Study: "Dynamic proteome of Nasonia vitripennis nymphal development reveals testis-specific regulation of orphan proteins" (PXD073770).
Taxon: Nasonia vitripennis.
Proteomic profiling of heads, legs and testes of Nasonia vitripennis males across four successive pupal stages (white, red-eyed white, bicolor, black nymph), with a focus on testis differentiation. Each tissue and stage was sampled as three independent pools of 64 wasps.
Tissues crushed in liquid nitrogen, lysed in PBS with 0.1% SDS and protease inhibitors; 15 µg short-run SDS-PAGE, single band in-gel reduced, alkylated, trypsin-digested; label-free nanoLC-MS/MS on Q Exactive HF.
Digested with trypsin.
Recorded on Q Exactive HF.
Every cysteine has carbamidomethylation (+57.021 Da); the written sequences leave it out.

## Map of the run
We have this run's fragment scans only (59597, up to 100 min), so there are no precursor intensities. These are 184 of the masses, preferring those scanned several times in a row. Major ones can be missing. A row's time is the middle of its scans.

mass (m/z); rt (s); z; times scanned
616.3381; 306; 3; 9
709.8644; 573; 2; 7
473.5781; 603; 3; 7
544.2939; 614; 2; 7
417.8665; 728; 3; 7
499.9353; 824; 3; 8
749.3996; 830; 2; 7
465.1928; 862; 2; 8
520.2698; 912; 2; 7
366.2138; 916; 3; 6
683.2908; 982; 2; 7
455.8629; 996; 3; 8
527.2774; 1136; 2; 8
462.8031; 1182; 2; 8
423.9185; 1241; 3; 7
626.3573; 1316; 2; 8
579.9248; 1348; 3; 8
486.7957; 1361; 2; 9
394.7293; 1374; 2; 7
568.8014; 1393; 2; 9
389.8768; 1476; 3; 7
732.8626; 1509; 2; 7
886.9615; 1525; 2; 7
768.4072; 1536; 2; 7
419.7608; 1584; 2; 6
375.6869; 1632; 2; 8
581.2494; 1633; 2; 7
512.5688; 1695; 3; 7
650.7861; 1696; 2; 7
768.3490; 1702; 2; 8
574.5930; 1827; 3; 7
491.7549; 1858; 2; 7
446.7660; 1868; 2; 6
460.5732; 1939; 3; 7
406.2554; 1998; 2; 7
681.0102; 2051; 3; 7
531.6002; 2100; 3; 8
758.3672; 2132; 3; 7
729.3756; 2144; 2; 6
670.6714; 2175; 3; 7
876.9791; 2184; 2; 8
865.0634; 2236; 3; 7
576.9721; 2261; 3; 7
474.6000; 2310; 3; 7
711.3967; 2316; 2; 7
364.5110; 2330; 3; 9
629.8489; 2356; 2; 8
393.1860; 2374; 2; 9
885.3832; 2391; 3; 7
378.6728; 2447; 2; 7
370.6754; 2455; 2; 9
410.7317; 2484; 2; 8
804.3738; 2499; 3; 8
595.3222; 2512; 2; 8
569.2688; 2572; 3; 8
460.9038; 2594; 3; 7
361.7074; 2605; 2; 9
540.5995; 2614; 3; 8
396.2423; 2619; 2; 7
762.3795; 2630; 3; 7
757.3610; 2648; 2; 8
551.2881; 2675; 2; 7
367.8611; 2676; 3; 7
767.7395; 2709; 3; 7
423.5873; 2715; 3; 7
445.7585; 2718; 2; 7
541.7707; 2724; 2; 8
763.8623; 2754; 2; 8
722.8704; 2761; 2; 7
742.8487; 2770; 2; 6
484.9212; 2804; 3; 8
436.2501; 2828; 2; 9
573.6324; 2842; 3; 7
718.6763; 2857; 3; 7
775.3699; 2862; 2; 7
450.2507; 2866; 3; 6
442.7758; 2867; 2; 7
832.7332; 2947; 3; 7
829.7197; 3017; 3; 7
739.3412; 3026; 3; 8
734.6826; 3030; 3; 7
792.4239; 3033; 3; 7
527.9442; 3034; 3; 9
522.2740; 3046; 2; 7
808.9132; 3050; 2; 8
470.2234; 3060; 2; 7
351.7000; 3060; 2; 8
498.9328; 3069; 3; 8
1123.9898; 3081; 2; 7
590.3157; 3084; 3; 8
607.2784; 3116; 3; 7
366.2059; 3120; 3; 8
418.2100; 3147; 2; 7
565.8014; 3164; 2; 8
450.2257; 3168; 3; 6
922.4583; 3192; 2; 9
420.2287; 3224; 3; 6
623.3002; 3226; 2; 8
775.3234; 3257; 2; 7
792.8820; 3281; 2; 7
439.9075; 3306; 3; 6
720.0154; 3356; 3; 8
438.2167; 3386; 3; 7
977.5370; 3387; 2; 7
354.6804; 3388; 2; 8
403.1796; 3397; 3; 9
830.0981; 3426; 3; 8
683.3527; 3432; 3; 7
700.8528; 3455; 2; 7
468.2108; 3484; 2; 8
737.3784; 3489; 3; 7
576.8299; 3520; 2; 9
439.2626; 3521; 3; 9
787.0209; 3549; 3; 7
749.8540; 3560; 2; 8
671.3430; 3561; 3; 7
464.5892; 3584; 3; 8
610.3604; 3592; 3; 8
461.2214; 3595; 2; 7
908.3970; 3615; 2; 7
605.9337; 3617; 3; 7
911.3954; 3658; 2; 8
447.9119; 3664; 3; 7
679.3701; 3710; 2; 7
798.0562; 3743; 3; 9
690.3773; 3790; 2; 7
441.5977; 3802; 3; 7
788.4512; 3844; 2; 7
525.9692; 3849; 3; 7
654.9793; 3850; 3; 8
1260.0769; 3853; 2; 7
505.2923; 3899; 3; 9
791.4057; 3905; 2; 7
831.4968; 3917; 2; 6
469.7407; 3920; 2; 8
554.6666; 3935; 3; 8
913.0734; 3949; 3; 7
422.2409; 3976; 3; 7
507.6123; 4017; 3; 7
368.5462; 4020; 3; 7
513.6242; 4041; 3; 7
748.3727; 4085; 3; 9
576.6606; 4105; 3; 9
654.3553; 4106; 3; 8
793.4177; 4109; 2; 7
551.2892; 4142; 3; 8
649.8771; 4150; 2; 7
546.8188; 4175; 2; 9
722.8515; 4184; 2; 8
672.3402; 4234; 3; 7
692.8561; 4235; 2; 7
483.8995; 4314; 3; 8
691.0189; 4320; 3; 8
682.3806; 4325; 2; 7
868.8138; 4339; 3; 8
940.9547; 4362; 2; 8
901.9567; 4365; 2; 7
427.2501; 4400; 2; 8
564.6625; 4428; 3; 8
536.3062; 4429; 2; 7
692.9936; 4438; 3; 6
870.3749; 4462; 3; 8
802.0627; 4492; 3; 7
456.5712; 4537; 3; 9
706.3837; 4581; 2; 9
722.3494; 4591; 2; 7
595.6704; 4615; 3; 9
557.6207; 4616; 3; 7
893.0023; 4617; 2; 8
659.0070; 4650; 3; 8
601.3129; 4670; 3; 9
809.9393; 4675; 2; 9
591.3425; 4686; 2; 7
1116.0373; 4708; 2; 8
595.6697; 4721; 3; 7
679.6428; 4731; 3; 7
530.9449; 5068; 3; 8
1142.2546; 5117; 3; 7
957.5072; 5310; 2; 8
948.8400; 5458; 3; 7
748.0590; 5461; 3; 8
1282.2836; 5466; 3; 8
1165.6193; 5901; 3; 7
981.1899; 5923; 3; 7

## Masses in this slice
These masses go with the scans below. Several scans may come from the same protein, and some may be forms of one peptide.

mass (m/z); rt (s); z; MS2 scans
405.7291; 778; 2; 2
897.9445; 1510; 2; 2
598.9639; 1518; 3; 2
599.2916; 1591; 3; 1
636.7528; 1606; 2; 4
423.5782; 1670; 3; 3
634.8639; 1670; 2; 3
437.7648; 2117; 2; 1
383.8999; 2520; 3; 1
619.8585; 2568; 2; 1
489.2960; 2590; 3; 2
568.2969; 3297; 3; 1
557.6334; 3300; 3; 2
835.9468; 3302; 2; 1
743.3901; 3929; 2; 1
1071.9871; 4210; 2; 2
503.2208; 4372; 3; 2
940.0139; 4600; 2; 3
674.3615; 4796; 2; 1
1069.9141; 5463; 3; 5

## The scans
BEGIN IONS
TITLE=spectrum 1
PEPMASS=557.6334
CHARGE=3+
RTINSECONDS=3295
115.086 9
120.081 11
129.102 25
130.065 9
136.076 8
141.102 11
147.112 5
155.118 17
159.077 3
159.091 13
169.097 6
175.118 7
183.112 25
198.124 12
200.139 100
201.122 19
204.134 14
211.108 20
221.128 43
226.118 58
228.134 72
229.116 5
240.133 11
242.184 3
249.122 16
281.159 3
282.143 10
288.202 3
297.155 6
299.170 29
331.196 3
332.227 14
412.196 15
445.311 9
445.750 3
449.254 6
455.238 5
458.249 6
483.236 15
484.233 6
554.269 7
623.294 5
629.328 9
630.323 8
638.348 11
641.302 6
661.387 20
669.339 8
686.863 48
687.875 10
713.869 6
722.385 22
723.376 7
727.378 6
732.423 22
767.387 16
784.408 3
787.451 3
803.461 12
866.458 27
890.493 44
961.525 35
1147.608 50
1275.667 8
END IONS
Assigned peaks: 129.10 (y1-H2O) | 141.10 (AP-CO internal) | 147.11 (y1) | 159.08 (AS internal) | 159.09 (immonium W) | 169.10 (AP internal) | 198.12 (PQ-CO internal) | 200.14 (a2) | 204.13 (y2) | 211.11 (b2-NH3) | 226.12 (PQ internal) | 228.13 (b2) | 242.18 (LK internal) | 281.16 (b3-H2O) | 282.14 (b3-NH3) | 297.16 (APQ internal) | 299.17 (b3) | 331.20 (y6^2+) | 332.23 (y3) | 412.20 (PQW internal) | 445.31 (y4) | 445.75 (y9^2+) | 483.24 (APQW internal) | 629.33 (y12-H2O^2+) | 641.30 (PQWASA internal) | 661.39 (y6) | 686.86 (y13^2+) | 713.87 (y14-NH3^2+) | 722.39 (y14^2+) | 732.42 (y7) | 803.46 (y8) | 890.49 (y9) | 961.53 (y10) | 1147.61 (y11) | 1275.67 (y12)
Peptide call: NLAPQWASAASELKGK
ID confidence: almost certain
Other contenders: n/a
From: Protein disulfide-isomerase A6 homolog (100113567, A0A7M7LJ81)

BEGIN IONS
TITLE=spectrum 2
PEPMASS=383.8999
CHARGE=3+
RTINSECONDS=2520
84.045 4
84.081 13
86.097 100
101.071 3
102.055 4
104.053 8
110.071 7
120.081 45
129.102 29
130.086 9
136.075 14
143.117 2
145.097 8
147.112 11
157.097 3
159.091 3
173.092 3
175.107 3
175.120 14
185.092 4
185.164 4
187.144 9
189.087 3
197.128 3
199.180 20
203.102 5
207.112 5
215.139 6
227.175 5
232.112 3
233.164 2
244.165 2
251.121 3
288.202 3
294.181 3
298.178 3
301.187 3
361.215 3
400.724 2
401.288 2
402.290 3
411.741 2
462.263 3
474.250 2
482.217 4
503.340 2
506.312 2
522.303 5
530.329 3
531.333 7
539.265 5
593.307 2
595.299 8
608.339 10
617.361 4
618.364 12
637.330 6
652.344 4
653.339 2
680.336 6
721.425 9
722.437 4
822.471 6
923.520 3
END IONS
Assigned peaks: 84.05 (immonium E-H2O) | 84.08 (immonium K-NH3) | 86.10 (immonium L/I) | 102.06 (immonium E) | 120.08 (immonium F) | 129.10 (y1-H2O) | 130.09 (y1-NH3) | 147.11 (y1) | 175.11 (TT-CO internal) | 185.09 (TT-H2O internal) | 187.14 (LT-CO internal) | 197.13 (LT-H2O internal) | 199.18 (a2) | 203.10 (TT internal) | 215.14 (LT internal) | 227.18 (b2) | 294.18 (y2) | 361.22 (y6^2+) | 411.74 (y7^2+) | 462.26 (y8^2+) | 608.34 (y5) | 721.43 (y6) | 822.47 (y7) | 923.52 (y8)
Peptide call: ILTTLGEKFK
ID confidence: almost certain
Other contenders: n/a
From: Protein disulfide-isomerase A6 homolog (100113567, A0A7M7LJ81)

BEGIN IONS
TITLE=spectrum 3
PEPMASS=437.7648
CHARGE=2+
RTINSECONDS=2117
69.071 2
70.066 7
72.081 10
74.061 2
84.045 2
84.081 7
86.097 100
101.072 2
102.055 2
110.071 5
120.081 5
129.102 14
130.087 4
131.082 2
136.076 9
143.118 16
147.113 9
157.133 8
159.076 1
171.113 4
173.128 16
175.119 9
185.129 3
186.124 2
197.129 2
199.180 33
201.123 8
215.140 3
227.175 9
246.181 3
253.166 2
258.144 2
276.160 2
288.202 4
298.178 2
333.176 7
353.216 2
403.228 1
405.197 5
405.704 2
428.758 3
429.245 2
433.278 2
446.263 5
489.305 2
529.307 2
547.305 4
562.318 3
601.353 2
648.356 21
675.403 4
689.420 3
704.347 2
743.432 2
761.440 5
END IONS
Relative to scan 2, the neutral mass is about 275.16 Da lighter. The peaks in common include that scan's b2 and y1. Moved by the same mass: that scan's y5 to 333.18 (y3 here), y6 to 446.26 (y4 here), y7 to 547.31 (y5 here), y8 to 648.36 (y6 here).
Assigned peaks: 74.06 (immonium T) | 84.05 (immonium E-H2O) | 84.08 (immonium K-NH3) | 86.10 (immonium L/I) | 102.06 (immonium E) | 129.10 (y1-H2O) | 130.09 (y1-NH3) | 143.12 (LG-CO internal) | 147.11 (y1) | 171.11 (LG internal) | 197.13 (LT-H2O internal) | 199.18 (a2) | 215.14 (LT internal) | 227.18 (b2) | 258.14 (y2-H2O) | 333.18 (y3) | 428.76 (precursor-H2O^2+) | 446.26 (y4) | 547.31 (y5) | 648.36 (y6) | 743.43 (y7-H2O) | 761.44 (y7)
Peptide call: ILTTLGEK
ID confidence: more likely than not
Other contenders: LLTTLGEK (less likely)
These differ only by I and L, which have the same mass.
From: Protein disulfide-isomerase A6 homolog (100113567, A0A7M7LJ81)

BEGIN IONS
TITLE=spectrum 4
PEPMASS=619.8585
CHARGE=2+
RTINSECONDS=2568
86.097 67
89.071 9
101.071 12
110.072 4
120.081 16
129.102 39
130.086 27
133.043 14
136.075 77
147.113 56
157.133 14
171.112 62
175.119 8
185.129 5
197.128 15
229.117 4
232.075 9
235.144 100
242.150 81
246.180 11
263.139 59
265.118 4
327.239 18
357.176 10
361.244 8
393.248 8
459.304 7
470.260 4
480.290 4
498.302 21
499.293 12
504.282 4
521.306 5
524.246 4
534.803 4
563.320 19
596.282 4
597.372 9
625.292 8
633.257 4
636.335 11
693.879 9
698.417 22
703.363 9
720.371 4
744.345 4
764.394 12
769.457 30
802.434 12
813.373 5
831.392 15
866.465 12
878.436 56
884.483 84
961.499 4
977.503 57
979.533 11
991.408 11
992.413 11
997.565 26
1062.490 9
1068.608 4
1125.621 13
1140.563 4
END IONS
Assigned peaks: 86.10 (immonium L/I) | 110.07 (immonium H) | 129.10 (y1-H2O) | 130.09 (y1-NH3) | 147.11 (y1) | 157.13 (AL-CO internal) | 171.11 (b2) | 185.13 (AL internal) | 229.12 (LD internal) | 242.15 (b3) | 357.18 (GALD internal) | 361.24 (y3) | 470.26 (b5) | 480.29 (y4-H2O) | 498.30 (y4) | 499.29 (y9^2+) | 534.80 (y10^2+) | 563.32 (y11^2+) | 597.37 (y5) | 698.42 (y6) | 769.46 (y7) | 866.47 (y8-H2O) | 884.48 (y8) | 961.50 (b10-H2O) | 997.57 (y9) | 1068.61 (y10) | 1125.62 (y11)
Peptide call: LGALDATVHTIK
ID confidence: almost certain
Other contenders: n/a
From: Protein disulfide-isomerase A6 homolog (100113567, A0A7M7LJ81)
Probable second peptide in the scan: VYVNQDQFVK, charge 2, m/z 620.32; its peaks: 246.18 (y2) | 263.14 (b2) | 393.25 (y3) | 521.31 (y4) | 636.34 (y5) | 764.39 (y6) | 878.44 (y7) | 977.50 (y8) | 1140.56 (y9)

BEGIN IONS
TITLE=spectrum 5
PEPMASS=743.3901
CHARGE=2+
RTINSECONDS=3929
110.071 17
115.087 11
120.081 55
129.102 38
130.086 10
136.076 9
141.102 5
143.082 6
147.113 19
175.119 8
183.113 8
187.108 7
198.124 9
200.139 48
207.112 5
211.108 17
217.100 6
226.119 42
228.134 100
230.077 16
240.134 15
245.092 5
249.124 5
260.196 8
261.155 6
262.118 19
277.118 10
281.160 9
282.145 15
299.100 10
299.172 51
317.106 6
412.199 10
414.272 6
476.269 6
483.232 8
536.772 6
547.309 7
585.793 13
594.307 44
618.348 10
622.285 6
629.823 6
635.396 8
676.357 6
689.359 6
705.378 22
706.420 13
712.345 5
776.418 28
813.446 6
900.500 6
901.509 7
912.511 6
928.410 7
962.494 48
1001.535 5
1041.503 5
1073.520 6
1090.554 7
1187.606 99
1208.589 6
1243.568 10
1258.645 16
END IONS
Relative to scan 1, the neutral mass is about 185.11 Da lighter. Shared peaks include scan 1's b2, b3 and y1. Shifted by that mass: that scan's y4 to 260.20 (y2 here), y6 to 476.27 (y4 here), y7 to 547.31 (y5 here), y8 to 618.35 (y6 here), y9 to 705.38 (y7 here).
Assigned peaks: 115.09 (AA-CO internal) | 129.10 (y1-H2O) | 130.09 (y1-NH3) | 143.08 (AA internal) | 147.11 (y1) | 198.12 (PQ-CO internal) | 200.14 (a2) | 211.11 (b2-NH3) | 226.12 (PQ internal) | 228.13 (b2) | 260.20 (y2) | 281.16 (b3-H2O) | 282.15 (b3-NH3) | 299.17 (b3) | 412.20 (PQW internal) | 476.27 (y4) | 483.23 (APQW internal) | 536.77 (y10-H2O^2+) | 547.31 (y5) | 585.79 (y11-NH3^2+) | 594.31 (y11^2+) | 618.35 (y6) | 629.82 (y12^2+) | 705.38 (y7) | 776.42 (y8) | 962.49 (y9) | 1073.52 (y10-NH3) | 1090.55 (y10) | 1187.61 (y11) | 1258.65 (y12)
Peptide call: NLAPQWASAASELK
ID confidence: almost certain
Other contenders: n/a
From: Protein disulfide-isomerase A6 homolog (100113567, A0A7M7LJ81)

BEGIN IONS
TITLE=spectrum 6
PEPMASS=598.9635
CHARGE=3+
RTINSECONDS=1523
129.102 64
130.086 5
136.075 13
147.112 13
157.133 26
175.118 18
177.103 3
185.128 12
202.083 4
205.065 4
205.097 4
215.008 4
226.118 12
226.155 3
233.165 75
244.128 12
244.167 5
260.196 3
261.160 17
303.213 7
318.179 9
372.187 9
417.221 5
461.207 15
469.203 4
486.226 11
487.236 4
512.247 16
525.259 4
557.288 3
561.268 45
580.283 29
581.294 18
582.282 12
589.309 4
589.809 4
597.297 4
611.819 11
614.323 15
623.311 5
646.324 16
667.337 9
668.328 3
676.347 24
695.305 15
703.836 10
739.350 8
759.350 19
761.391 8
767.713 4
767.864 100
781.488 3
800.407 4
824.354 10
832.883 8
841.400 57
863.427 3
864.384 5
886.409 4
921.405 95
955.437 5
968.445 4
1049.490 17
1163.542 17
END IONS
Assigned peaks: 136.08 (immonium Y) | 175.12 (y1) | 177.10 (FG-CO internal) | 205.10 (FG internal) | 226.16 (KP internal) | 233.17 (a2) | 244.13 (DK internal) | 261.16 (b2) | 318.18 (b3) | 372.19 (GADK internal) | 417.22 (y4) | 461.21 (y8^2+) | 512.25 (y14^3+) | 525.26 (y9^2+) | 561.27 (y15^3+) | 580.28 (y5) | 582.28 (y10^2+) | 614.32 (b6-H2O) | 646.32 (y11^2+) | 695.31 (y6) | 703.84 (y12^2+) | 739.35 (y13^2+) | 759.35 (y14-NH3^2+) | 767.86 (y14^2+) | 824.35 (y7) | 832.88 (y15-NH3^2+) | 841.40 (y15^2+) | 921.41 (y8) | 1049.49 (y9) | 1163.54 (y10)
Peptide call: IFGADKNKPEDYNGAR
ID confidence: almost certain
Other contenders: n/a
From: Protein disulfide-isomerase A6 homolog (100113567, A0A7M7LJ81)

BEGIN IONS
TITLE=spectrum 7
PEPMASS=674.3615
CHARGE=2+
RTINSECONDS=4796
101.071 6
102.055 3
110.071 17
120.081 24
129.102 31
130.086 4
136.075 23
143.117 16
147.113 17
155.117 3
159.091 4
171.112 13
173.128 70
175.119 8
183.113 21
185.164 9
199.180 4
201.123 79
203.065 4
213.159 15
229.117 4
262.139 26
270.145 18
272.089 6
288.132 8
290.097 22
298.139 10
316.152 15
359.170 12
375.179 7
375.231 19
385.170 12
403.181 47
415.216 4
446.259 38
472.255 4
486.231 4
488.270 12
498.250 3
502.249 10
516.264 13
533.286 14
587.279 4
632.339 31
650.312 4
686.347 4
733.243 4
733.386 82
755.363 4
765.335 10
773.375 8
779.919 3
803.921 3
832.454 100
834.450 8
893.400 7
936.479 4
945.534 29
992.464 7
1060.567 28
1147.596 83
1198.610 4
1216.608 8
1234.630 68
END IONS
Assigned peaks: 129.10 (y1-H2O) | 130.09 (y1-NH3) | 147.11 (y1) | 159.09 (immonium W) | 173.13 (a2) | 183.11 (b2-H2O) | 185.16 (IV-CO internal) | 201.12 (b2) | 203.07 (SD internal) | 213.16 (IV internal) | 229.12 (DI internal) | 262.14 (y2) | 270.15 (b3-H2O) | 272.09 (SSD-H2O internal) | 288.13 (TW internal) | 290.10 (SSD internal) | 298.14 (SDI-H2O internal) | 316.15 (SDI internal) | 359.17 (TWA internal) | 385.17 (b4-H2O) | 403.18 (b4) | 415.22 (SDIV internal) | 446.26 (y4) | 472.26 (TWAL internal) | 486.23 (WALD internal) | 488.27 (a5) | 498.25 (b5-H2O) | 516.26 (b5) | 632.34 (y5) | 733.39 (y6) | 832.45 (y7) | 945.53 (y8) | 1060.57 (y9) | 1147.60 (y10) | 1216.61 (y11-H2O) | 1234.63 (y11)
Peptide call: ISSDIVTWALDK
ID confidence: almost certain
Other contenders: n/a
From: Protein disulfide-isomerase A6 homolog (100113567, A0A7M7LJ81)
Probable second peptide in the scan: AVISLFQATVVQDEGSTTR, charge 3, m/z 674.69; its peaks: 171.11 (b2) | 175.12 (y1) | 650.31 (y6) | 765.34 (y7) | 893.40 (y8) | 992.46 (y9)

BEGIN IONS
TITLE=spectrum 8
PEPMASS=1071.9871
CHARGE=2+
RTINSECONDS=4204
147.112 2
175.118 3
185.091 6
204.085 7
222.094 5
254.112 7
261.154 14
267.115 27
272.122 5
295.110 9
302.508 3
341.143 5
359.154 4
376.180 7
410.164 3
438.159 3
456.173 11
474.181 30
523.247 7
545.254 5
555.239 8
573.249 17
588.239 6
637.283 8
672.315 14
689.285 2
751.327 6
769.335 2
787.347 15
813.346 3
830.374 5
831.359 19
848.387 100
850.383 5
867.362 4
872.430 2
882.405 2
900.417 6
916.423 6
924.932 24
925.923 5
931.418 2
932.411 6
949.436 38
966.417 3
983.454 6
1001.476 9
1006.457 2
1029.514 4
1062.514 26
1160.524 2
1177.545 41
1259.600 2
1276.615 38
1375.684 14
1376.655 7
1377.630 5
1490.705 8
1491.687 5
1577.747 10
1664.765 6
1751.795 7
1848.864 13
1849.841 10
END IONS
Assigned peaks: 147.11 (y1) | 185.09 (PS internal) | 254.11 (PSS-H2O internal) | 261.15 (y2) | 267.12 (a2) | 272.12 (PSS internal) | 295.11 (b2) | 359.15 (y3-NH3) | 376.18 (y3) | 474.18 (PSSSD internal) | 523.25 (y4) | 573.25 (PSSSDV internal) | 588.24 (PNNFD internal) | 637.28 (y5) | 751.33 (y6) | 830.37 (y7-H2O) | 831.36 (y7-NH3) | 848.39 (y7) | 867.36 (b8) | 916.42 (y17-NH3^2+) | 924.93 (y17^2+) | 931.42 (y8-H2O) | 932.41 (y8-NH3) | 949.44 (y8) | 966.42 (b9) | 1006.46 (y18^2+) | 1062.51 (y9) | 1160.52 (y10-NH3) | 1177.55 (y10) | 1259.60 (y11-NH3) | 1276.62 (y11) | 1375.68 (y12) | 1490.71 (y13) | 1577.75 (y14) | 1664.77 (y15) | 1751.80 (y16) | 1848.86 (y17)
Peptide call: MYPSSSDVVDLTPNNFDNK
ID confidence: almost certain
Other contenders: n/a
From: Protein disulfide-isomerase A6 homolog (100113567, A0A7M7LJ81)

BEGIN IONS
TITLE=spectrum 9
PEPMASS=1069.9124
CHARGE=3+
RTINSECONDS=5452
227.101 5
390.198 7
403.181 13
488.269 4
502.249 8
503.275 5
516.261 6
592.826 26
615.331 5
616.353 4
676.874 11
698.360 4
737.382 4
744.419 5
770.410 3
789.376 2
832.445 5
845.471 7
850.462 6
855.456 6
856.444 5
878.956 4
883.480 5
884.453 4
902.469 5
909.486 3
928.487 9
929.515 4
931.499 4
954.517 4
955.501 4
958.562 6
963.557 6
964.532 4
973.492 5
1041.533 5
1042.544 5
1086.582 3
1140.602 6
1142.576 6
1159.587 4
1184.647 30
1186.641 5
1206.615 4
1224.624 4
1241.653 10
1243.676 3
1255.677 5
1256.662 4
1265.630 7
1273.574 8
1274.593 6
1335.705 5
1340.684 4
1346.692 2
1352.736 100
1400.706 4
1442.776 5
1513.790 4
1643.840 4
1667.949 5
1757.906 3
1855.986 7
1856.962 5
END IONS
Assigned peaks: 227.10 (PE internal) | 390.20 (y3) | 403.18 (b4) | 488.27 (a5) | 503.28 (y4) | 516.26 (b5) | 592.83 (y10^2+) | 615.33 (b6) | 676.87 (y12^2+) | 698.36 (b7-H2O) | 744.42 (y6) | 845.47 (y7) | 878.96 (b16^2+) | 883.48 (y16^2+) | 884.45 (b8-H2O) | 902.47 (b8) | 928.49 (b17^2+) | 931.50 (y17-NH3^2+) | 955.50 (b9-H2O) | 958.56 (y8) | 973.49 (b9) | 1086.58 (b10) | 1184.65 (y10) | 1255.68 (y11) | 1335.71 (y12-NH3) | 1352.74 (y12) | 1442.78 (b13) | 1855.99 (b17)
Peptide call: ISSDIVTWALDKLAENVPAPELTQIINEK
ID confidence: almost certain
Other contenders: n/a
From: Protein disulfide-isomerase A6 homolog (100113567, A0A7M7LJ81)

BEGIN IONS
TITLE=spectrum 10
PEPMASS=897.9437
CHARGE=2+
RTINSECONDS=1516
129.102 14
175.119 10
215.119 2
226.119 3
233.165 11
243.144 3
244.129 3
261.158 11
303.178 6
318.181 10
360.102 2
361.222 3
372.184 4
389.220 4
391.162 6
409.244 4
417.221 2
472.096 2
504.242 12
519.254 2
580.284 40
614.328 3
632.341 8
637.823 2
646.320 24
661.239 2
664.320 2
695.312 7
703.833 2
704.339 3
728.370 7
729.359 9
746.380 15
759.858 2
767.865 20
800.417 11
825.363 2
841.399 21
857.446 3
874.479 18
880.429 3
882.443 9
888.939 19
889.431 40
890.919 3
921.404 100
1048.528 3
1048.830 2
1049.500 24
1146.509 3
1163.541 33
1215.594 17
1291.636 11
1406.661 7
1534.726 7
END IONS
The same neutral mass as scan 6, at another charge and at about the same time. Shared peaks include that scan's y6, y8, y9, y10, y11^2+, y12^2+, y14^2+ and y15^2+.
Assigned peaks: 175.12 (y1) | 233.17 (a2) | 243.14 (KN internal) | 244.13 (DK internal) | 261.16 (b2) | 303.18 (y3) | 318.18 (b3) | 361.22 (a4) | 372.18 (GADK internal) | 389.22 (b4) | 391.16 (FGAD internal) | 417.22 (y4) | 504.24 (b5) | 580.28 (y5) | 614.33 (b6-H2O) | 632.34 (b6) | 646.32 (y11^2+) | 695.31 (y6) | 703.83 (y12^2+) | 704.34 (y12^2+ M+1) | 728.37 (b7-H2O) | 729.36 (b7-NH3) | 746.38 (b7) | 767.87 (y14^2+) | 841.40 (y15^2+) | 857.45 (b8-NH3) | 874.48 (b8) | 888.94 (precursor-H2O^2+) | 889.43 (precursor-NH3^2+) | 921.40 (y8) | 1049.50 (y9) | 1146.51 (y10-NH3) | 1163.54 (y10) | 1215.59 (b11) | 1291.64 (y11) | 1406.66 (y12) | 1534.73 (y14)
Peptide call: IFGADKNKPEDYNGAR
ID confidence: almost certain
Other contenders: n/a
From: Protein disulfide-isomerase A6 homolog (100113567, A0A7M7LJ81)

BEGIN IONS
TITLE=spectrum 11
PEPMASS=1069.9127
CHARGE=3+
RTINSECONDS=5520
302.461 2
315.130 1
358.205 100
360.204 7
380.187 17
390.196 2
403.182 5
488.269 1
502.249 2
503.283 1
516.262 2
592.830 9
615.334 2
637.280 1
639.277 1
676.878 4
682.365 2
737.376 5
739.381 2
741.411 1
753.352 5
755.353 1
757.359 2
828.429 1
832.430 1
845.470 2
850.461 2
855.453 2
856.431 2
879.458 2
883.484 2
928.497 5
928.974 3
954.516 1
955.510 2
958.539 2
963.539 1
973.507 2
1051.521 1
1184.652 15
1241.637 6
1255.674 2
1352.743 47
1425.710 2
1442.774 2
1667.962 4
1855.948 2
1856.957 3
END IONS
The same precursor as scan 9. Shared peaks include scan 9's y4, y7, y10, y10^2+, y11, y12, y12^2+ and y16^2+.
Assigned peaks: 315.13 (AEN internal) | 390.20 (y3) | 403.18 (b4) | 488.27 (a5) | 503.28 (y4) | 516.26 (b5) | 592.83 (y10^2+) | 615.33 (b6) | 676.88 (y12^2+) | 845.47 (y7) | 883.48 (y16^2+) | 928.50 (b17^2+) | 958.54 (y8) | 973.51 (b9) | 1184.65 (y10) | 1255.67 (y11) | 1352.74 (y12) | 1442.77 (b13) | 1855.95 (b17) | 1856.96 (b17 M+1)
Peptide call: ISSDIVTWALDKLAENVPAPELTQIINEK
ID confidence: highly likely
Other contenders: n/a
From: Protein disulfide-isomerase A6 homolog (100113567, A0A7M7LJ81)

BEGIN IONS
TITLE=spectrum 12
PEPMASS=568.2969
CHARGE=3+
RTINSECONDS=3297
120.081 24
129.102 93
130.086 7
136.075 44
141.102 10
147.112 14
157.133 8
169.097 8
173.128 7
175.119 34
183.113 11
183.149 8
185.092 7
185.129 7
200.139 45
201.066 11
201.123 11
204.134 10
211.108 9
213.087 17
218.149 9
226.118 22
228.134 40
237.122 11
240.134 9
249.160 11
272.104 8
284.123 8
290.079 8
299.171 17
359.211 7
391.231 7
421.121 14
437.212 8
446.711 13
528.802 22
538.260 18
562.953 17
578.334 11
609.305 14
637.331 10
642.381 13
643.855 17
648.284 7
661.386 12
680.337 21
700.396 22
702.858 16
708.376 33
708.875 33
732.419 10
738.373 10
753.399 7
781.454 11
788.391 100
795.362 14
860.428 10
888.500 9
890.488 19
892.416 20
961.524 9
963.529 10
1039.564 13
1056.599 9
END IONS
Compared with scan 1, this peptide measures about 31.99 Da heavier. The peaks in common include that scan's b2, b3, y1, y2, y6, y7, y9 and y10. Moved by the same mass, divided by the ion's charge: that scan's y13^2+ to 702.86, y14^2+ to 738.37.
Assigned peaks: 129.10 (y1-H2O) | 130.09 (y1-NH3) | 147.11 (y1) | 200.14 (a2) | 204.13 (y2) | 211.11 (b2-NH3) | 228.13 (b2) | 299.17 (b3) | 661.39 (y6) | 702.86 (y13^2+) | 732.42 (y7) | 738.37 (y14^2+) | 890.49 (y9) | 961.52 (y10)
Peptide call: NLAPQW(+31.99)ASAASELKGK
ID confidence: highly likely
Other contenders: n/a
From: Protein disulfide-isomerase A6 homolog (100113567, A0A7M7LJ81)

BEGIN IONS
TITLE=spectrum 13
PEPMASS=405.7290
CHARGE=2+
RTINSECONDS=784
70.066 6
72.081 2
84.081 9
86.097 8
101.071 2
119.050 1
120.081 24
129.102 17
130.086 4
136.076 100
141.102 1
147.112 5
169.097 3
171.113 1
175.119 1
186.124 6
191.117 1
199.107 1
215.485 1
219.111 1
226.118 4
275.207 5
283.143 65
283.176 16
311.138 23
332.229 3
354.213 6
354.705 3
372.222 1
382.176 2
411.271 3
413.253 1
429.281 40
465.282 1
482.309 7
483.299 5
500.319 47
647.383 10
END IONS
Assigned peaks: 70.07 (immonium P) | 84.08 (immonium K-NH3) | 120.08 (immonium F) | 129.10 (y1-H2O) | 130.09 (y1-NH3) | 136.08 (immonium Y) | 141.10 (AP-CO internal) | 147.11 (y1) | 169.10 (AP internal) | 186.12 (GK internal) | 191.12 (FA-CO internal) | 219.11 (FA internal) | 226.12 (APG internal) | 275.21 (y2) | 283.14 (a2) | 283.18 (PGK internal) | 311.14 (b2) | 332.23 (y3) | 354.21 (APGK internal) | 382.18 (b3) | 411.27 (y4-H2O) | 429.28 (y4) | 500.32 (y5) | 647.38 (y6)
Peptide call: YFAPGKK
ID confidence: almost certain
Other contenders: n/a
From: Protein disulfide-isomerase A6 homolog (100113567, A0A7M7LJ81)

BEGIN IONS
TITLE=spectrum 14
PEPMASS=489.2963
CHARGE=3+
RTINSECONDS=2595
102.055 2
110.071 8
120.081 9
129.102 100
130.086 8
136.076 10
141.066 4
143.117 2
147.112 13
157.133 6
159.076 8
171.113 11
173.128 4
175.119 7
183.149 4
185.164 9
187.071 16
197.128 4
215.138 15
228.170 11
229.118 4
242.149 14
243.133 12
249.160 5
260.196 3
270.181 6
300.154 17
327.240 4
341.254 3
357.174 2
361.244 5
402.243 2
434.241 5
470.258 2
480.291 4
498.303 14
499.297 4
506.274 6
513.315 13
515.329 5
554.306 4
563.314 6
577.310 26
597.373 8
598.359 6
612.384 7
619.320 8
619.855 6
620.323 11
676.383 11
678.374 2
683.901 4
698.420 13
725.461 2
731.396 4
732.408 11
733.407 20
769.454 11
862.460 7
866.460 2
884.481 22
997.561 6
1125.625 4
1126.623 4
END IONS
Against scan 4, this peptide measures about 227.16 Da heavier. Shared peaks include scan 4's y4, y5, y6, y7, y8, y9, y11 and y11^2+.
Assigned peaks: 110.07 (immonium H) | 129.10 (y1-H2O) | 130.09 (y1-NH3) | 147.11 (y1) | 228.17 (b2) | 242.15 (LGA internal) | 260.20 (y2) | 300.15 (ALD internal) | 341.25 (b3) | 357.17 (GALD internal) | 361.24 (y3) | 480.29 (y4-H2O) | 498.30 (y4) | 554.31 (y11-H2O^2+) | 563.31 (y11^2+) | 597.37 (y5) | 619.86 (y12^2+) | 683.90 (y13^2+) | 698.42 (y6) | 769.45 (y7) | 884.48 (y8) | 997.56 (y9) | 1125.63 (y11) | 1126.62 (y11 M+1)
Peptide call: VKLGALDATVHTIK
ID confidence: almost certain
Other contenders: n/a
From: Protein disulfide-isomerase A6 homolog (100113567, A0A7M7LJ81)

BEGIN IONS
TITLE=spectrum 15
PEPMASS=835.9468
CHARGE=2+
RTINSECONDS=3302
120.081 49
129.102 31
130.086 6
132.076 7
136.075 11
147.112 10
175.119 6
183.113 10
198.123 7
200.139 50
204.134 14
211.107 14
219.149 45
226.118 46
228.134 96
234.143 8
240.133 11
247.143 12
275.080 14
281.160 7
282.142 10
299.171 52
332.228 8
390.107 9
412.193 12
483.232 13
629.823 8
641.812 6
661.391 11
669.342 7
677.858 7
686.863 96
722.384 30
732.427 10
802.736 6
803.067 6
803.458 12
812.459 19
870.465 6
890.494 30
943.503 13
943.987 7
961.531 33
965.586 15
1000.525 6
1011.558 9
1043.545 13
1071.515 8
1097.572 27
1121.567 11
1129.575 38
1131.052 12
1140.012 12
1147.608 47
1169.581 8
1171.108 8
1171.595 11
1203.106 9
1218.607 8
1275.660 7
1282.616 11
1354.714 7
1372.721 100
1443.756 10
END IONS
Same neutral mass as scan 1, at another charge and at about the same time. Shared peaks include scan 1's y7, y8, y9, y10, y11, y12, y13^2+ and y14^2+.
Assigned peaks: 129.10 (y1-H2O) | 130.09 (y1-NH3) | 147.11 (y1) | 198.12 (PQ-CO internal) | 200.14 (a2) | 204.13 (y2) | 211.11 (b2-NH3) | 226.12 (PQ internal) | 228.13 (b2) | 281.16 (b3-H2O) | 282.14 (b3-NH3) | 299.17 (b3) | 332.23 (y3) | 483.23 (APQW internal) | 629.82 (y12-NH3^2+) | 661.39 (y6) | 677.86 (y13-H2O^2+) | 686.86 (y13^2+) | 722.38 (y14^2+) | 732.43 (y7) | 803.46 (y8) | 890.49 (y9) | 961.53 (y10) | 1147.61 (y11) | 1275.66 (y12) | 1354.71 (y13-H2O) | 1372.72 (y13) | 1443.76 (y14)
Peptide call: NLAPQWASAASELKGK
ID confidence: almost certain
Other contenders: n/a
From: Protein disulfide-isomerase A6 homolog (100113567, A0A7M7LJ81)

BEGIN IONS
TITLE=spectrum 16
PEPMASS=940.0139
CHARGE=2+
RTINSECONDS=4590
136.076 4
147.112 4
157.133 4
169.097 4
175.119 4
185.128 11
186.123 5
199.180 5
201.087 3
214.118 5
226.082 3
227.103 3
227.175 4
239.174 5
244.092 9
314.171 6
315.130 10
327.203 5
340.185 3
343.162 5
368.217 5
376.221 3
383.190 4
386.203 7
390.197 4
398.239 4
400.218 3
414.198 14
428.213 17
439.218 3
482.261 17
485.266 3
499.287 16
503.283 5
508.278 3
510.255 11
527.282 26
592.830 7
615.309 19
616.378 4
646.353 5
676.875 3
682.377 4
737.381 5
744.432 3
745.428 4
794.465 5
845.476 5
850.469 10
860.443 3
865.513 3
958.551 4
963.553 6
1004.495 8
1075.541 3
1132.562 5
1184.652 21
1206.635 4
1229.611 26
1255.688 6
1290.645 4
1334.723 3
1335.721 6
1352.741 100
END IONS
Against scan 9, the neutral mass is about 1328.70 Da lighter. Recurring here: scan 9's y6, y7, y8, y10, y10^2+, y11, y12 and y12^2+. Moved by the same mass: that scan's b17 to 527.28 (b5 here).
Assigned peaks: 147.11 (y1) | 157.13 (a2) | 169.10 (PA internal) | 185.13 (b2) | 186.12 (NV-CO internal) | 199.18 (II-CO internal) | 201.09 (AE internal) | 214.12 (NV internal) | 226.08 (EN-H2O internal) | 227.10 (PE internal) | 227.18 (II internal) | 244.09 (EN internal) | 314.17 (b3) | 315.13 (AEN internal) | 340.19 (PEL internal) | 343.16 (ENV internal) | 390.20 (y3) | 400.22 (a4) | 414.20 (AENV internal) | 428.21 (b4) | 485.27 (y4-H2O) | 499.29 (a5) | 503.28 (y4) | 508.28 (PAPEL internal) | 510.26 (b5-NH3) | 527.28 (b5) | 592.83 (y10^2+) | 676.88 (y12^2+) | 682.38 (PELTQI internal) | 744.43 (y6) | 845.48 (y7) | 958.55 (y8) | 1184.65 (y10) | 1255.69 (y11) | 1334.72 (y12-H2O) | 1335.72 (y12-NH3) | 1352.74 (y12)
Peptide call: LAENVPAPELTQIINEK
ID confidence: almost certain
Other contenders: n/a
From: Protein disulfide-isomerase A6 homolog (100113567, A0A7M7LJ81)

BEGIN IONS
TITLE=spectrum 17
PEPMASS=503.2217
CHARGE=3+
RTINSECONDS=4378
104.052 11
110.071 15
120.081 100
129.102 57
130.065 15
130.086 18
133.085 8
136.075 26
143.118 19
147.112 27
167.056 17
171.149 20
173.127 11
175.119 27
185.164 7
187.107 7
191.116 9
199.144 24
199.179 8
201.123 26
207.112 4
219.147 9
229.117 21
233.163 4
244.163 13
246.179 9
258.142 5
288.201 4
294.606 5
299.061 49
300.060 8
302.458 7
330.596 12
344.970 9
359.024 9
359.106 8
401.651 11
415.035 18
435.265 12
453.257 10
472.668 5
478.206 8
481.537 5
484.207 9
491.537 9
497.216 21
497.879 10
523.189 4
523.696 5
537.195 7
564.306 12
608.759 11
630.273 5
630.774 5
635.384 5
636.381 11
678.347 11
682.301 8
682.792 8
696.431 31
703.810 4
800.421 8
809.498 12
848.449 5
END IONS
Assigned peaks: 120.08 (immonium F) | 175.12 (y1) | 288.20 (y2) | 435.27 (y3) | 484.21 (y12^3+) | 497.22 (precursor-H2O^3+) | 564.31 (y4) | 608.76 (y10^2+) | 678.35 (y5) | 848.45 (y7)
Peptide call: GSFSQDGINEFLR plus a calcium ion in place of two protons (+37.947 Da), site not determined
ID confidence: more likely than not
Other contenders: n/a
From: Protein disulfide-isomerase A6 homolog (100113567, A0A7M7LJ81), if the peptide is right

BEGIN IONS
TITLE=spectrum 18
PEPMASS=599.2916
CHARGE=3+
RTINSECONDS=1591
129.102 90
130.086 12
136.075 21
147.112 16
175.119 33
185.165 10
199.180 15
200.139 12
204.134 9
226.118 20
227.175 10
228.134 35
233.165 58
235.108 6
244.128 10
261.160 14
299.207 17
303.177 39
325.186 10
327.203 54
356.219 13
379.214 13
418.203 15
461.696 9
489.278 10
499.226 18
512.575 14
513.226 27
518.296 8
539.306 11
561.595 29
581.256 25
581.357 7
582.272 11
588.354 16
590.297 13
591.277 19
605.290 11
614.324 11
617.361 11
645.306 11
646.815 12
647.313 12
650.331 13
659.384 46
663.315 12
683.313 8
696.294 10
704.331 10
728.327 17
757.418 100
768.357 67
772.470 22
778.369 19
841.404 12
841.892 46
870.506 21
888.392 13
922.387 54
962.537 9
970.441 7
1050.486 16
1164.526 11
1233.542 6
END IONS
Compared with scan 10, this peptide measures about 0.98 Da heavier. The peaks in common include scan 10's b2, y1 and y3. Shifted by that mass: that scan's y4 to 418.20, y6 to 696.29, y8 to 922.39, y9 to 1050.49, y10 to 1164.53.
Assigned peaks: 136.08 (immonium Y) | 175.12 (y1) | 233.17 (a2) | 261.16 (b2) | 303.18 (y3) | 418.20 (y4) | 461.70 (y8^2+) | 512.58 (y14^3+) | 561.60 (y15^3+) | 614.32 (b6-H2O) | 646.82 (y11^2+) | 647.31 (y11^2+ M+1) | 696.29 (y6) | 704.33 (y12^2+) | 768.36 (y14^2+) | 841.89 (y15^2+) | 922.39 (y8) | 1050.49 (y9) | 1164.53 (y10)
Peptide call: IFGADKNKPEDYN(+0.98)GAR
ID confidence: almost certain
Other contenders: n/a
From: Protein disulfide-isomerase A6 homolog (100113567, A0A7M7LJ81)

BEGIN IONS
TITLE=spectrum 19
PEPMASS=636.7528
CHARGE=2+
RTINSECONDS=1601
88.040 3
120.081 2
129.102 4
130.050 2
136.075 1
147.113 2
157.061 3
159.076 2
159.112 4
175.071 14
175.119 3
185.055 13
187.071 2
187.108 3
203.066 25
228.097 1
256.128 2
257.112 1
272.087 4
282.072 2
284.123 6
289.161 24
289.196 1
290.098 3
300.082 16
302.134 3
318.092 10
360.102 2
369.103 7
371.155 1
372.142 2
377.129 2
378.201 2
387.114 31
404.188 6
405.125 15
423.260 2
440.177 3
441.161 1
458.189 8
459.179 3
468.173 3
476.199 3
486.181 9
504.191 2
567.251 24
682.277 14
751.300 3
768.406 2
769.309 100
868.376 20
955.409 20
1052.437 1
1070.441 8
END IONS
Assigned peaks: 88.04 (a1) | 136.08 (immonium Y) | 159.11 (SV-CO internal) | 175.07 (a2) | 175.12 (y1) | 185.06 (b2-H2O) | 187.11 (SV internal) | 203.07 (b2) | 284.12 (DSV-H2O internal) | 289.16 (y3) | 290.10 (a3) | 300.08 (b3-H2O) | 302.13 (DSV internal) | 318.09 (b3) | 377.13 (a4) | 387.11 (b4-H2O) | 404.19 (y4) | 405.13 (b4) | 476.20 (a5) | 486.18 (b5-H2O) | 504.19 (b5) | 567.25 (y5) | 682.28 (y6) | 751.30 (y7-H2O) | 769.31 (y7) | 868.38 (y8) | 955.41 (y9) | 1070.44 (y10)
Peptide call: DSDSVSDYDGGR
ID confidence: almost certain
Other contenders: n/a
From: Protein disulfide-isomerase A6 homolog (100113567, A0A7M7LJ81)

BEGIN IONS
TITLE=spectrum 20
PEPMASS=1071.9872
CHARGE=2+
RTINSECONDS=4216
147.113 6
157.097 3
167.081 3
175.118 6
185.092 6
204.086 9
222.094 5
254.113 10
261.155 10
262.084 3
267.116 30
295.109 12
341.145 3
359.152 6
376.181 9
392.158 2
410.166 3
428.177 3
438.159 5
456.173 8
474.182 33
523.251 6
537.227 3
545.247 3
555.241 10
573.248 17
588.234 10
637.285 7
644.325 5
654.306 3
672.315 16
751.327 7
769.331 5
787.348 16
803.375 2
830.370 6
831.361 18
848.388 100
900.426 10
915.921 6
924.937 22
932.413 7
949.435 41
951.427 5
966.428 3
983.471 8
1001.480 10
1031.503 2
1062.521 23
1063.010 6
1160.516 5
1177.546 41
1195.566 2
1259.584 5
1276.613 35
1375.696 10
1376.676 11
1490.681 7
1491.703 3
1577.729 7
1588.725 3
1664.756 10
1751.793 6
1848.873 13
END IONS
The same precursor as scan 8 and at about the same time. Recurring here: that scan's y10, y11, y12, y14, y15, y16, y17 and y17^2+.
Assigned peaks: 147.11 (y1) | 157.10 (PS-CO internal) | 167.08 (PS-H2O internal) | 185.09 (PS internal) | 261.16 (y2) | 267.12 (a2) | 295.11 (b2) | 359.15 (y3-NH3) | 376.18 (y3) | 392.16 (b3) | 474.18 (PSSSD internal) | 523.25 (y4) | 573.25 (PSSSDV internal) | 637.29 (y5) | 751.33 (y6) | 830.37 (y7-H2O) | 831.36 (y7-NH3) | 848.39 (y7) | 915.92 (y17-H2O^2+) | 924.94 (y17^2+) | 932.41 (y8-NH3) | 949.44 (y8) | 966.43 (b9) | 1062.52 (y9) | 1160.52 (y10-NH3) | 1177.55 (y10) | 1259.58 (y11-NH3) | 1276.61 (y11) | 1375.70 (y12) | 1577.73 (y14) | 1664.76 (y15) | 1751.79 (y16) | 1848.87 (y17)
Peptide call: MYPSSSDVVDLTPNNFDNK
ID confidence: almost certain
Other contenders: n/a
From: Protein disulfide-isomerase A6 homolog (100113567, A0A7M7LJ81)

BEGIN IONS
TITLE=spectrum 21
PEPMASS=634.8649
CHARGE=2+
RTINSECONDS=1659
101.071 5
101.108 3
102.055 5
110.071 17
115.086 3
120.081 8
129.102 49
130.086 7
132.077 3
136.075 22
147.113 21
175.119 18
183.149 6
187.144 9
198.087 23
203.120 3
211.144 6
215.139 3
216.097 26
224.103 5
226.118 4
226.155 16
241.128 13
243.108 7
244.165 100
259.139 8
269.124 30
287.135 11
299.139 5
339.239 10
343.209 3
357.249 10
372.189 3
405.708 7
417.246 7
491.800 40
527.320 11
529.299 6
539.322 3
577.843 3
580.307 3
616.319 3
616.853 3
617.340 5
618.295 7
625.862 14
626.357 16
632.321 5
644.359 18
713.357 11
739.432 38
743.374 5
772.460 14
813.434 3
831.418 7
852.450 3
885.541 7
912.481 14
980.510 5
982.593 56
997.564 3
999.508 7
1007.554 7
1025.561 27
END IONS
Assigned peaks: 101.11 (immonium K) | 102.06 (immonium E) | 129.10 (y1-H2O) | 130.09 (y1-NH3) | 147.11 (y1) | 183.15 (PL-CO internal) | 198.09 (b3-H2O) | 211.14 (PL internal) | 216.10 (b3) | 226.16 (y2-H2O) | 244.17 (y2) | 259.14 (a4) | 269.12 (b4-H2O) | 287.14 (b4) | 339.24 (y3-H2O) | 357.25 (y3) | 491.80 (y9^2+) | 527.32 (y10^2+) | 577.84 (y11^2+) | 625.86 (precursor-H2O^2+) | 644.36 (y6) | 772.46 (y7) | 885.54 (y8) | 912.48 (b10) | 982.59 (y9) | 997.56 (a11) | 1007.55 (b11-H2O) | 1025.56 (b11)
Peptide call: GGTAPLKGTELPK
ID confidence: almost certain
Other contenders: n/a
From: Protein disulfide-isomerase A6 homolog (100113567, A0A7M7LJ81)

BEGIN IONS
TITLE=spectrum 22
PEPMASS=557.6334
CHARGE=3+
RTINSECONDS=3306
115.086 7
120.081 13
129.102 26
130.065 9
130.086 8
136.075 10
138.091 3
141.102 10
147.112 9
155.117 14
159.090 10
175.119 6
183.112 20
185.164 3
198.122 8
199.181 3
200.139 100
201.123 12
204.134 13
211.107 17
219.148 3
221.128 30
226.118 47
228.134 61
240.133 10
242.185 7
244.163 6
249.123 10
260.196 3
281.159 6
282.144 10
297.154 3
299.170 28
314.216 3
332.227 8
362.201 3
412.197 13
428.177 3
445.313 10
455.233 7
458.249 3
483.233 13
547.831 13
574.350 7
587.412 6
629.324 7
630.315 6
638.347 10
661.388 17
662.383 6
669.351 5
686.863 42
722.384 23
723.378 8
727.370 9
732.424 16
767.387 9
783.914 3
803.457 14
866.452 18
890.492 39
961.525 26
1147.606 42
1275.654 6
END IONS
Same precursor as scan 1 and at about the same time. The peaks in common include that scan's y7, y8, y9, y10, y11, y12, y13^2+ and y14^2+.
Assigned peaks: 129.10 (y1-H2O) | 130.09 (y1-NH3) | 147.11 (y1) | 159.09 (immonium W) | 198.12 (PQ-CO internal) | 200.14 (a2) | 204.13 (y2) | 211.11 (b2-NH3) | 226.12 (PQ internal) | 228.13 (b2) | 242.19 (LK internal) | 281.16 (b3-H2O) | 282.14 (b3-NH3) | 297.15 (APQ internal) | 299.17 (b3) | 314.22 (y3-H2O) | 332.23 (y3) | 412.20 (PQW internal) | 445.31 (y4) | 483.23 (APQW internal) | 574.35 (y5) | 629.32 (y12-H2O^2+) | 638.35 (y12^2+) | 661.39 (y6) | 686.86 (y13^2+) | 722.38 (y14^2+) | 732.42 (y7) | 803.46 (y8) | 890.49 (y9) | 961.53 (y10) | 1147.61 (y11) | 1275.65 (y12)
Peptide call: NLAPQWASAASELKGK
ID confidence: almost certain
Other contenders: n/a
From: Protein disulfide-isomerase A6 homolog (100113567, A0A7M7LJ81)

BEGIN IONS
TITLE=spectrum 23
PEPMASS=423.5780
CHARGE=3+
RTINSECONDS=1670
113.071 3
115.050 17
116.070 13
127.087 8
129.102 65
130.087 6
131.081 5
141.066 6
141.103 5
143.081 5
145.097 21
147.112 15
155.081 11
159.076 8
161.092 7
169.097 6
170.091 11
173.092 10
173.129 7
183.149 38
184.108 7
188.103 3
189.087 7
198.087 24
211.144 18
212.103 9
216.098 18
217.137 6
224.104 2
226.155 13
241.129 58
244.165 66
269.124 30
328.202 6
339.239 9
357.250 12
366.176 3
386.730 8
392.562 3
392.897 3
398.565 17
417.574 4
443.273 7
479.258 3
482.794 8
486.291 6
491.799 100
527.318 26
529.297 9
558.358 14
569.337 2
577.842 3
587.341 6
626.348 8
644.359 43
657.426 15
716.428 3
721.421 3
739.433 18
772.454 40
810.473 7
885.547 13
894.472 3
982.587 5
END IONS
Same neutral mass as scan 21, at another charge and at about the same time. Recurring here: scan 21's y3, y6, y7, y8, y9, y9^2+, y10^2+ and y11^2+.
Assigned peaks: 115.05 (b2) | 129.10 (y1-H2O) | 130.09 (y1-NH3) | 131.08 (GT-CO internal) | 141.07 (GT-H2O internal) | 141.10 (AP-CO internal) | 145.10 (TA-CO internal) | 147.11 (y1) | 155.08 (TA-H2O internal) | 159.08 (GT internal) | 169.10 (AP internal) | 173.09 (TA internal) | 183.15 (PL-CO internal) | 188.10 (a3) | 198.09 (b3-H2O) | 211.14 (PL internal) | 216.10 (b3) | 226.16 (y2-H2O) | 244.17 (y2) | 269.12 (b4-H2O) | 339.24 (y3-H2O) | 357.25 (y3) | 366.18 (b5-H2O) | 386.73 (y7^2+) | 417.57 (precursor-H2O^3+) | 443.27 (y8^2+) | 479.26 (b6-H2O) | 482.79 (y9-H2O^2+) | 486.29 (y4) | 491.80 (y9^2+) | 527.32 (y10^2+) | 577.84 (y11^2+) | 587.34 (y5) | 626.35 (y6-H2O) | 644.36 (y6) | 772.45 (y7) | 885.55 (y8) | 894.47 (b10-H2O) | 982.59 (y9)
Peptide call: GGTAPLKGTELPK
ID confidence: almost certain
Other contenders: n/a
From: Protein disulfide-isomerase A6 homolog (100113567, A0A7M7LJ81)

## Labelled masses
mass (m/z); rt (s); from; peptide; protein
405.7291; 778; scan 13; YFAPGKK; Protein disulfide-isomerase A6 homolog (A0A7M7LJ81)
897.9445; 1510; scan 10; IFGADKNKPEDYNGAR; Protein disulfide-isomerase A6 homolog (A0A7M7LJ81)
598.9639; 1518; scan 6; IFGADKNKPEDYNGAR; Protein disulfide-isomerase A6 homolog (A0A7M7LJ81)
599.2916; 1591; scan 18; IFGADKNKPEDYN(+0.98)GAR; Protein disulfide-isomerase A6 homolog (A0A7M7LJ81)
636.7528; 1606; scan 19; DSDSVSDYDGGR; Protein disulfide-isomerase A6 homolog (A0A7M7LJ81)
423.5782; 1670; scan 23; GGTAPLKGTELPK; Protein disulfide-isomerase A6 homolog (A0A7M7LJ81)
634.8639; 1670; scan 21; GGTAPLKGTELPK; Protein disulfide-isomerase A6 homolog (A0A7M7LJ81)
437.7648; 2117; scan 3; ILTTLGEK (I or L uncertain); Protein disulfide-isomerase A6 homolog (A0A7M7LJ81)
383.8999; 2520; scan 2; ILTTLGEKFK; Protein disulfide-isomerase A6 homolog (A0A7M7LJ81)
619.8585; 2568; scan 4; LGALDATVHTIK; Protein disulfide-isomerase A6 homolog (A0A7M7LJ81)
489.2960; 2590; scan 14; VKLGALDATVHTIK; Protein disulfide-isomerase A6 homolog (A0A7M7LJ81)
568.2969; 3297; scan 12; NLAPQW(+31.99)ASAASELKGK; Protein disulfide-isomerase A6 homolog (A0A7M7LJ81)
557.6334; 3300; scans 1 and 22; NLAPQWASAASELKGK; Protein disulfide-isomerase A6 homolog (A0A7M7LJ81)
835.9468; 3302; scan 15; NLAPQWASAASELKGK; Protein disulfide-isomerase A6 homolog (A0A7M7LJ81)
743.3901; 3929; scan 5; NLAPQWASAASELK; Protein disulfide-isomerase A6 homolog (A0A7M7LJ81)
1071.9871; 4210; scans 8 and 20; MYPSSSDVVDLTPNNFDNK; Protein disulfide-isomerase A6 homolog (A0A7M7LJ81)
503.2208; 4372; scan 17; GSFSQDGINEFLR and a calcium ion in place of two protons (+37.947 Da), position not fixed by the fragments (uncertain); Protein disulfide-isomerase A6 homolog (A0A7M7LJ81), if the peptide is right
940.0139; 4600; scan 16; LAENVPAPELTQIINEK; Protein disulfide-isomerase A6 homolog (A0A7M7LJ81)
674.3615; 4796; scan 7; ISSDIVTWALDK; Protein disulfide-isomerase A6 homolog (A0A7M7LJ81)
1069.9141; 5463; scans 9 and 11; ISSDIVTWALDKLAENVPAPELTQIINEK; Protein disulfide-isomerase A6 homolog (A0A7M7LJ81)

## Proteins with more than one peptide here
- Scans 1, 2, 3, 4, 5, 6, 7, 8, 9, 10, 11, 12, 13, 14, 15, 16, 18, 19, 20, 21, 22 and 23: 14 peptides of Protein disulfide-isomerase A6 homolog (100113567, A0A7M7LJ81). These scans cover residues 21-39, 104-119, 194-223, 237-284, 318-327 and 392-404 of its 437 residues. Scan 17 may belong here too.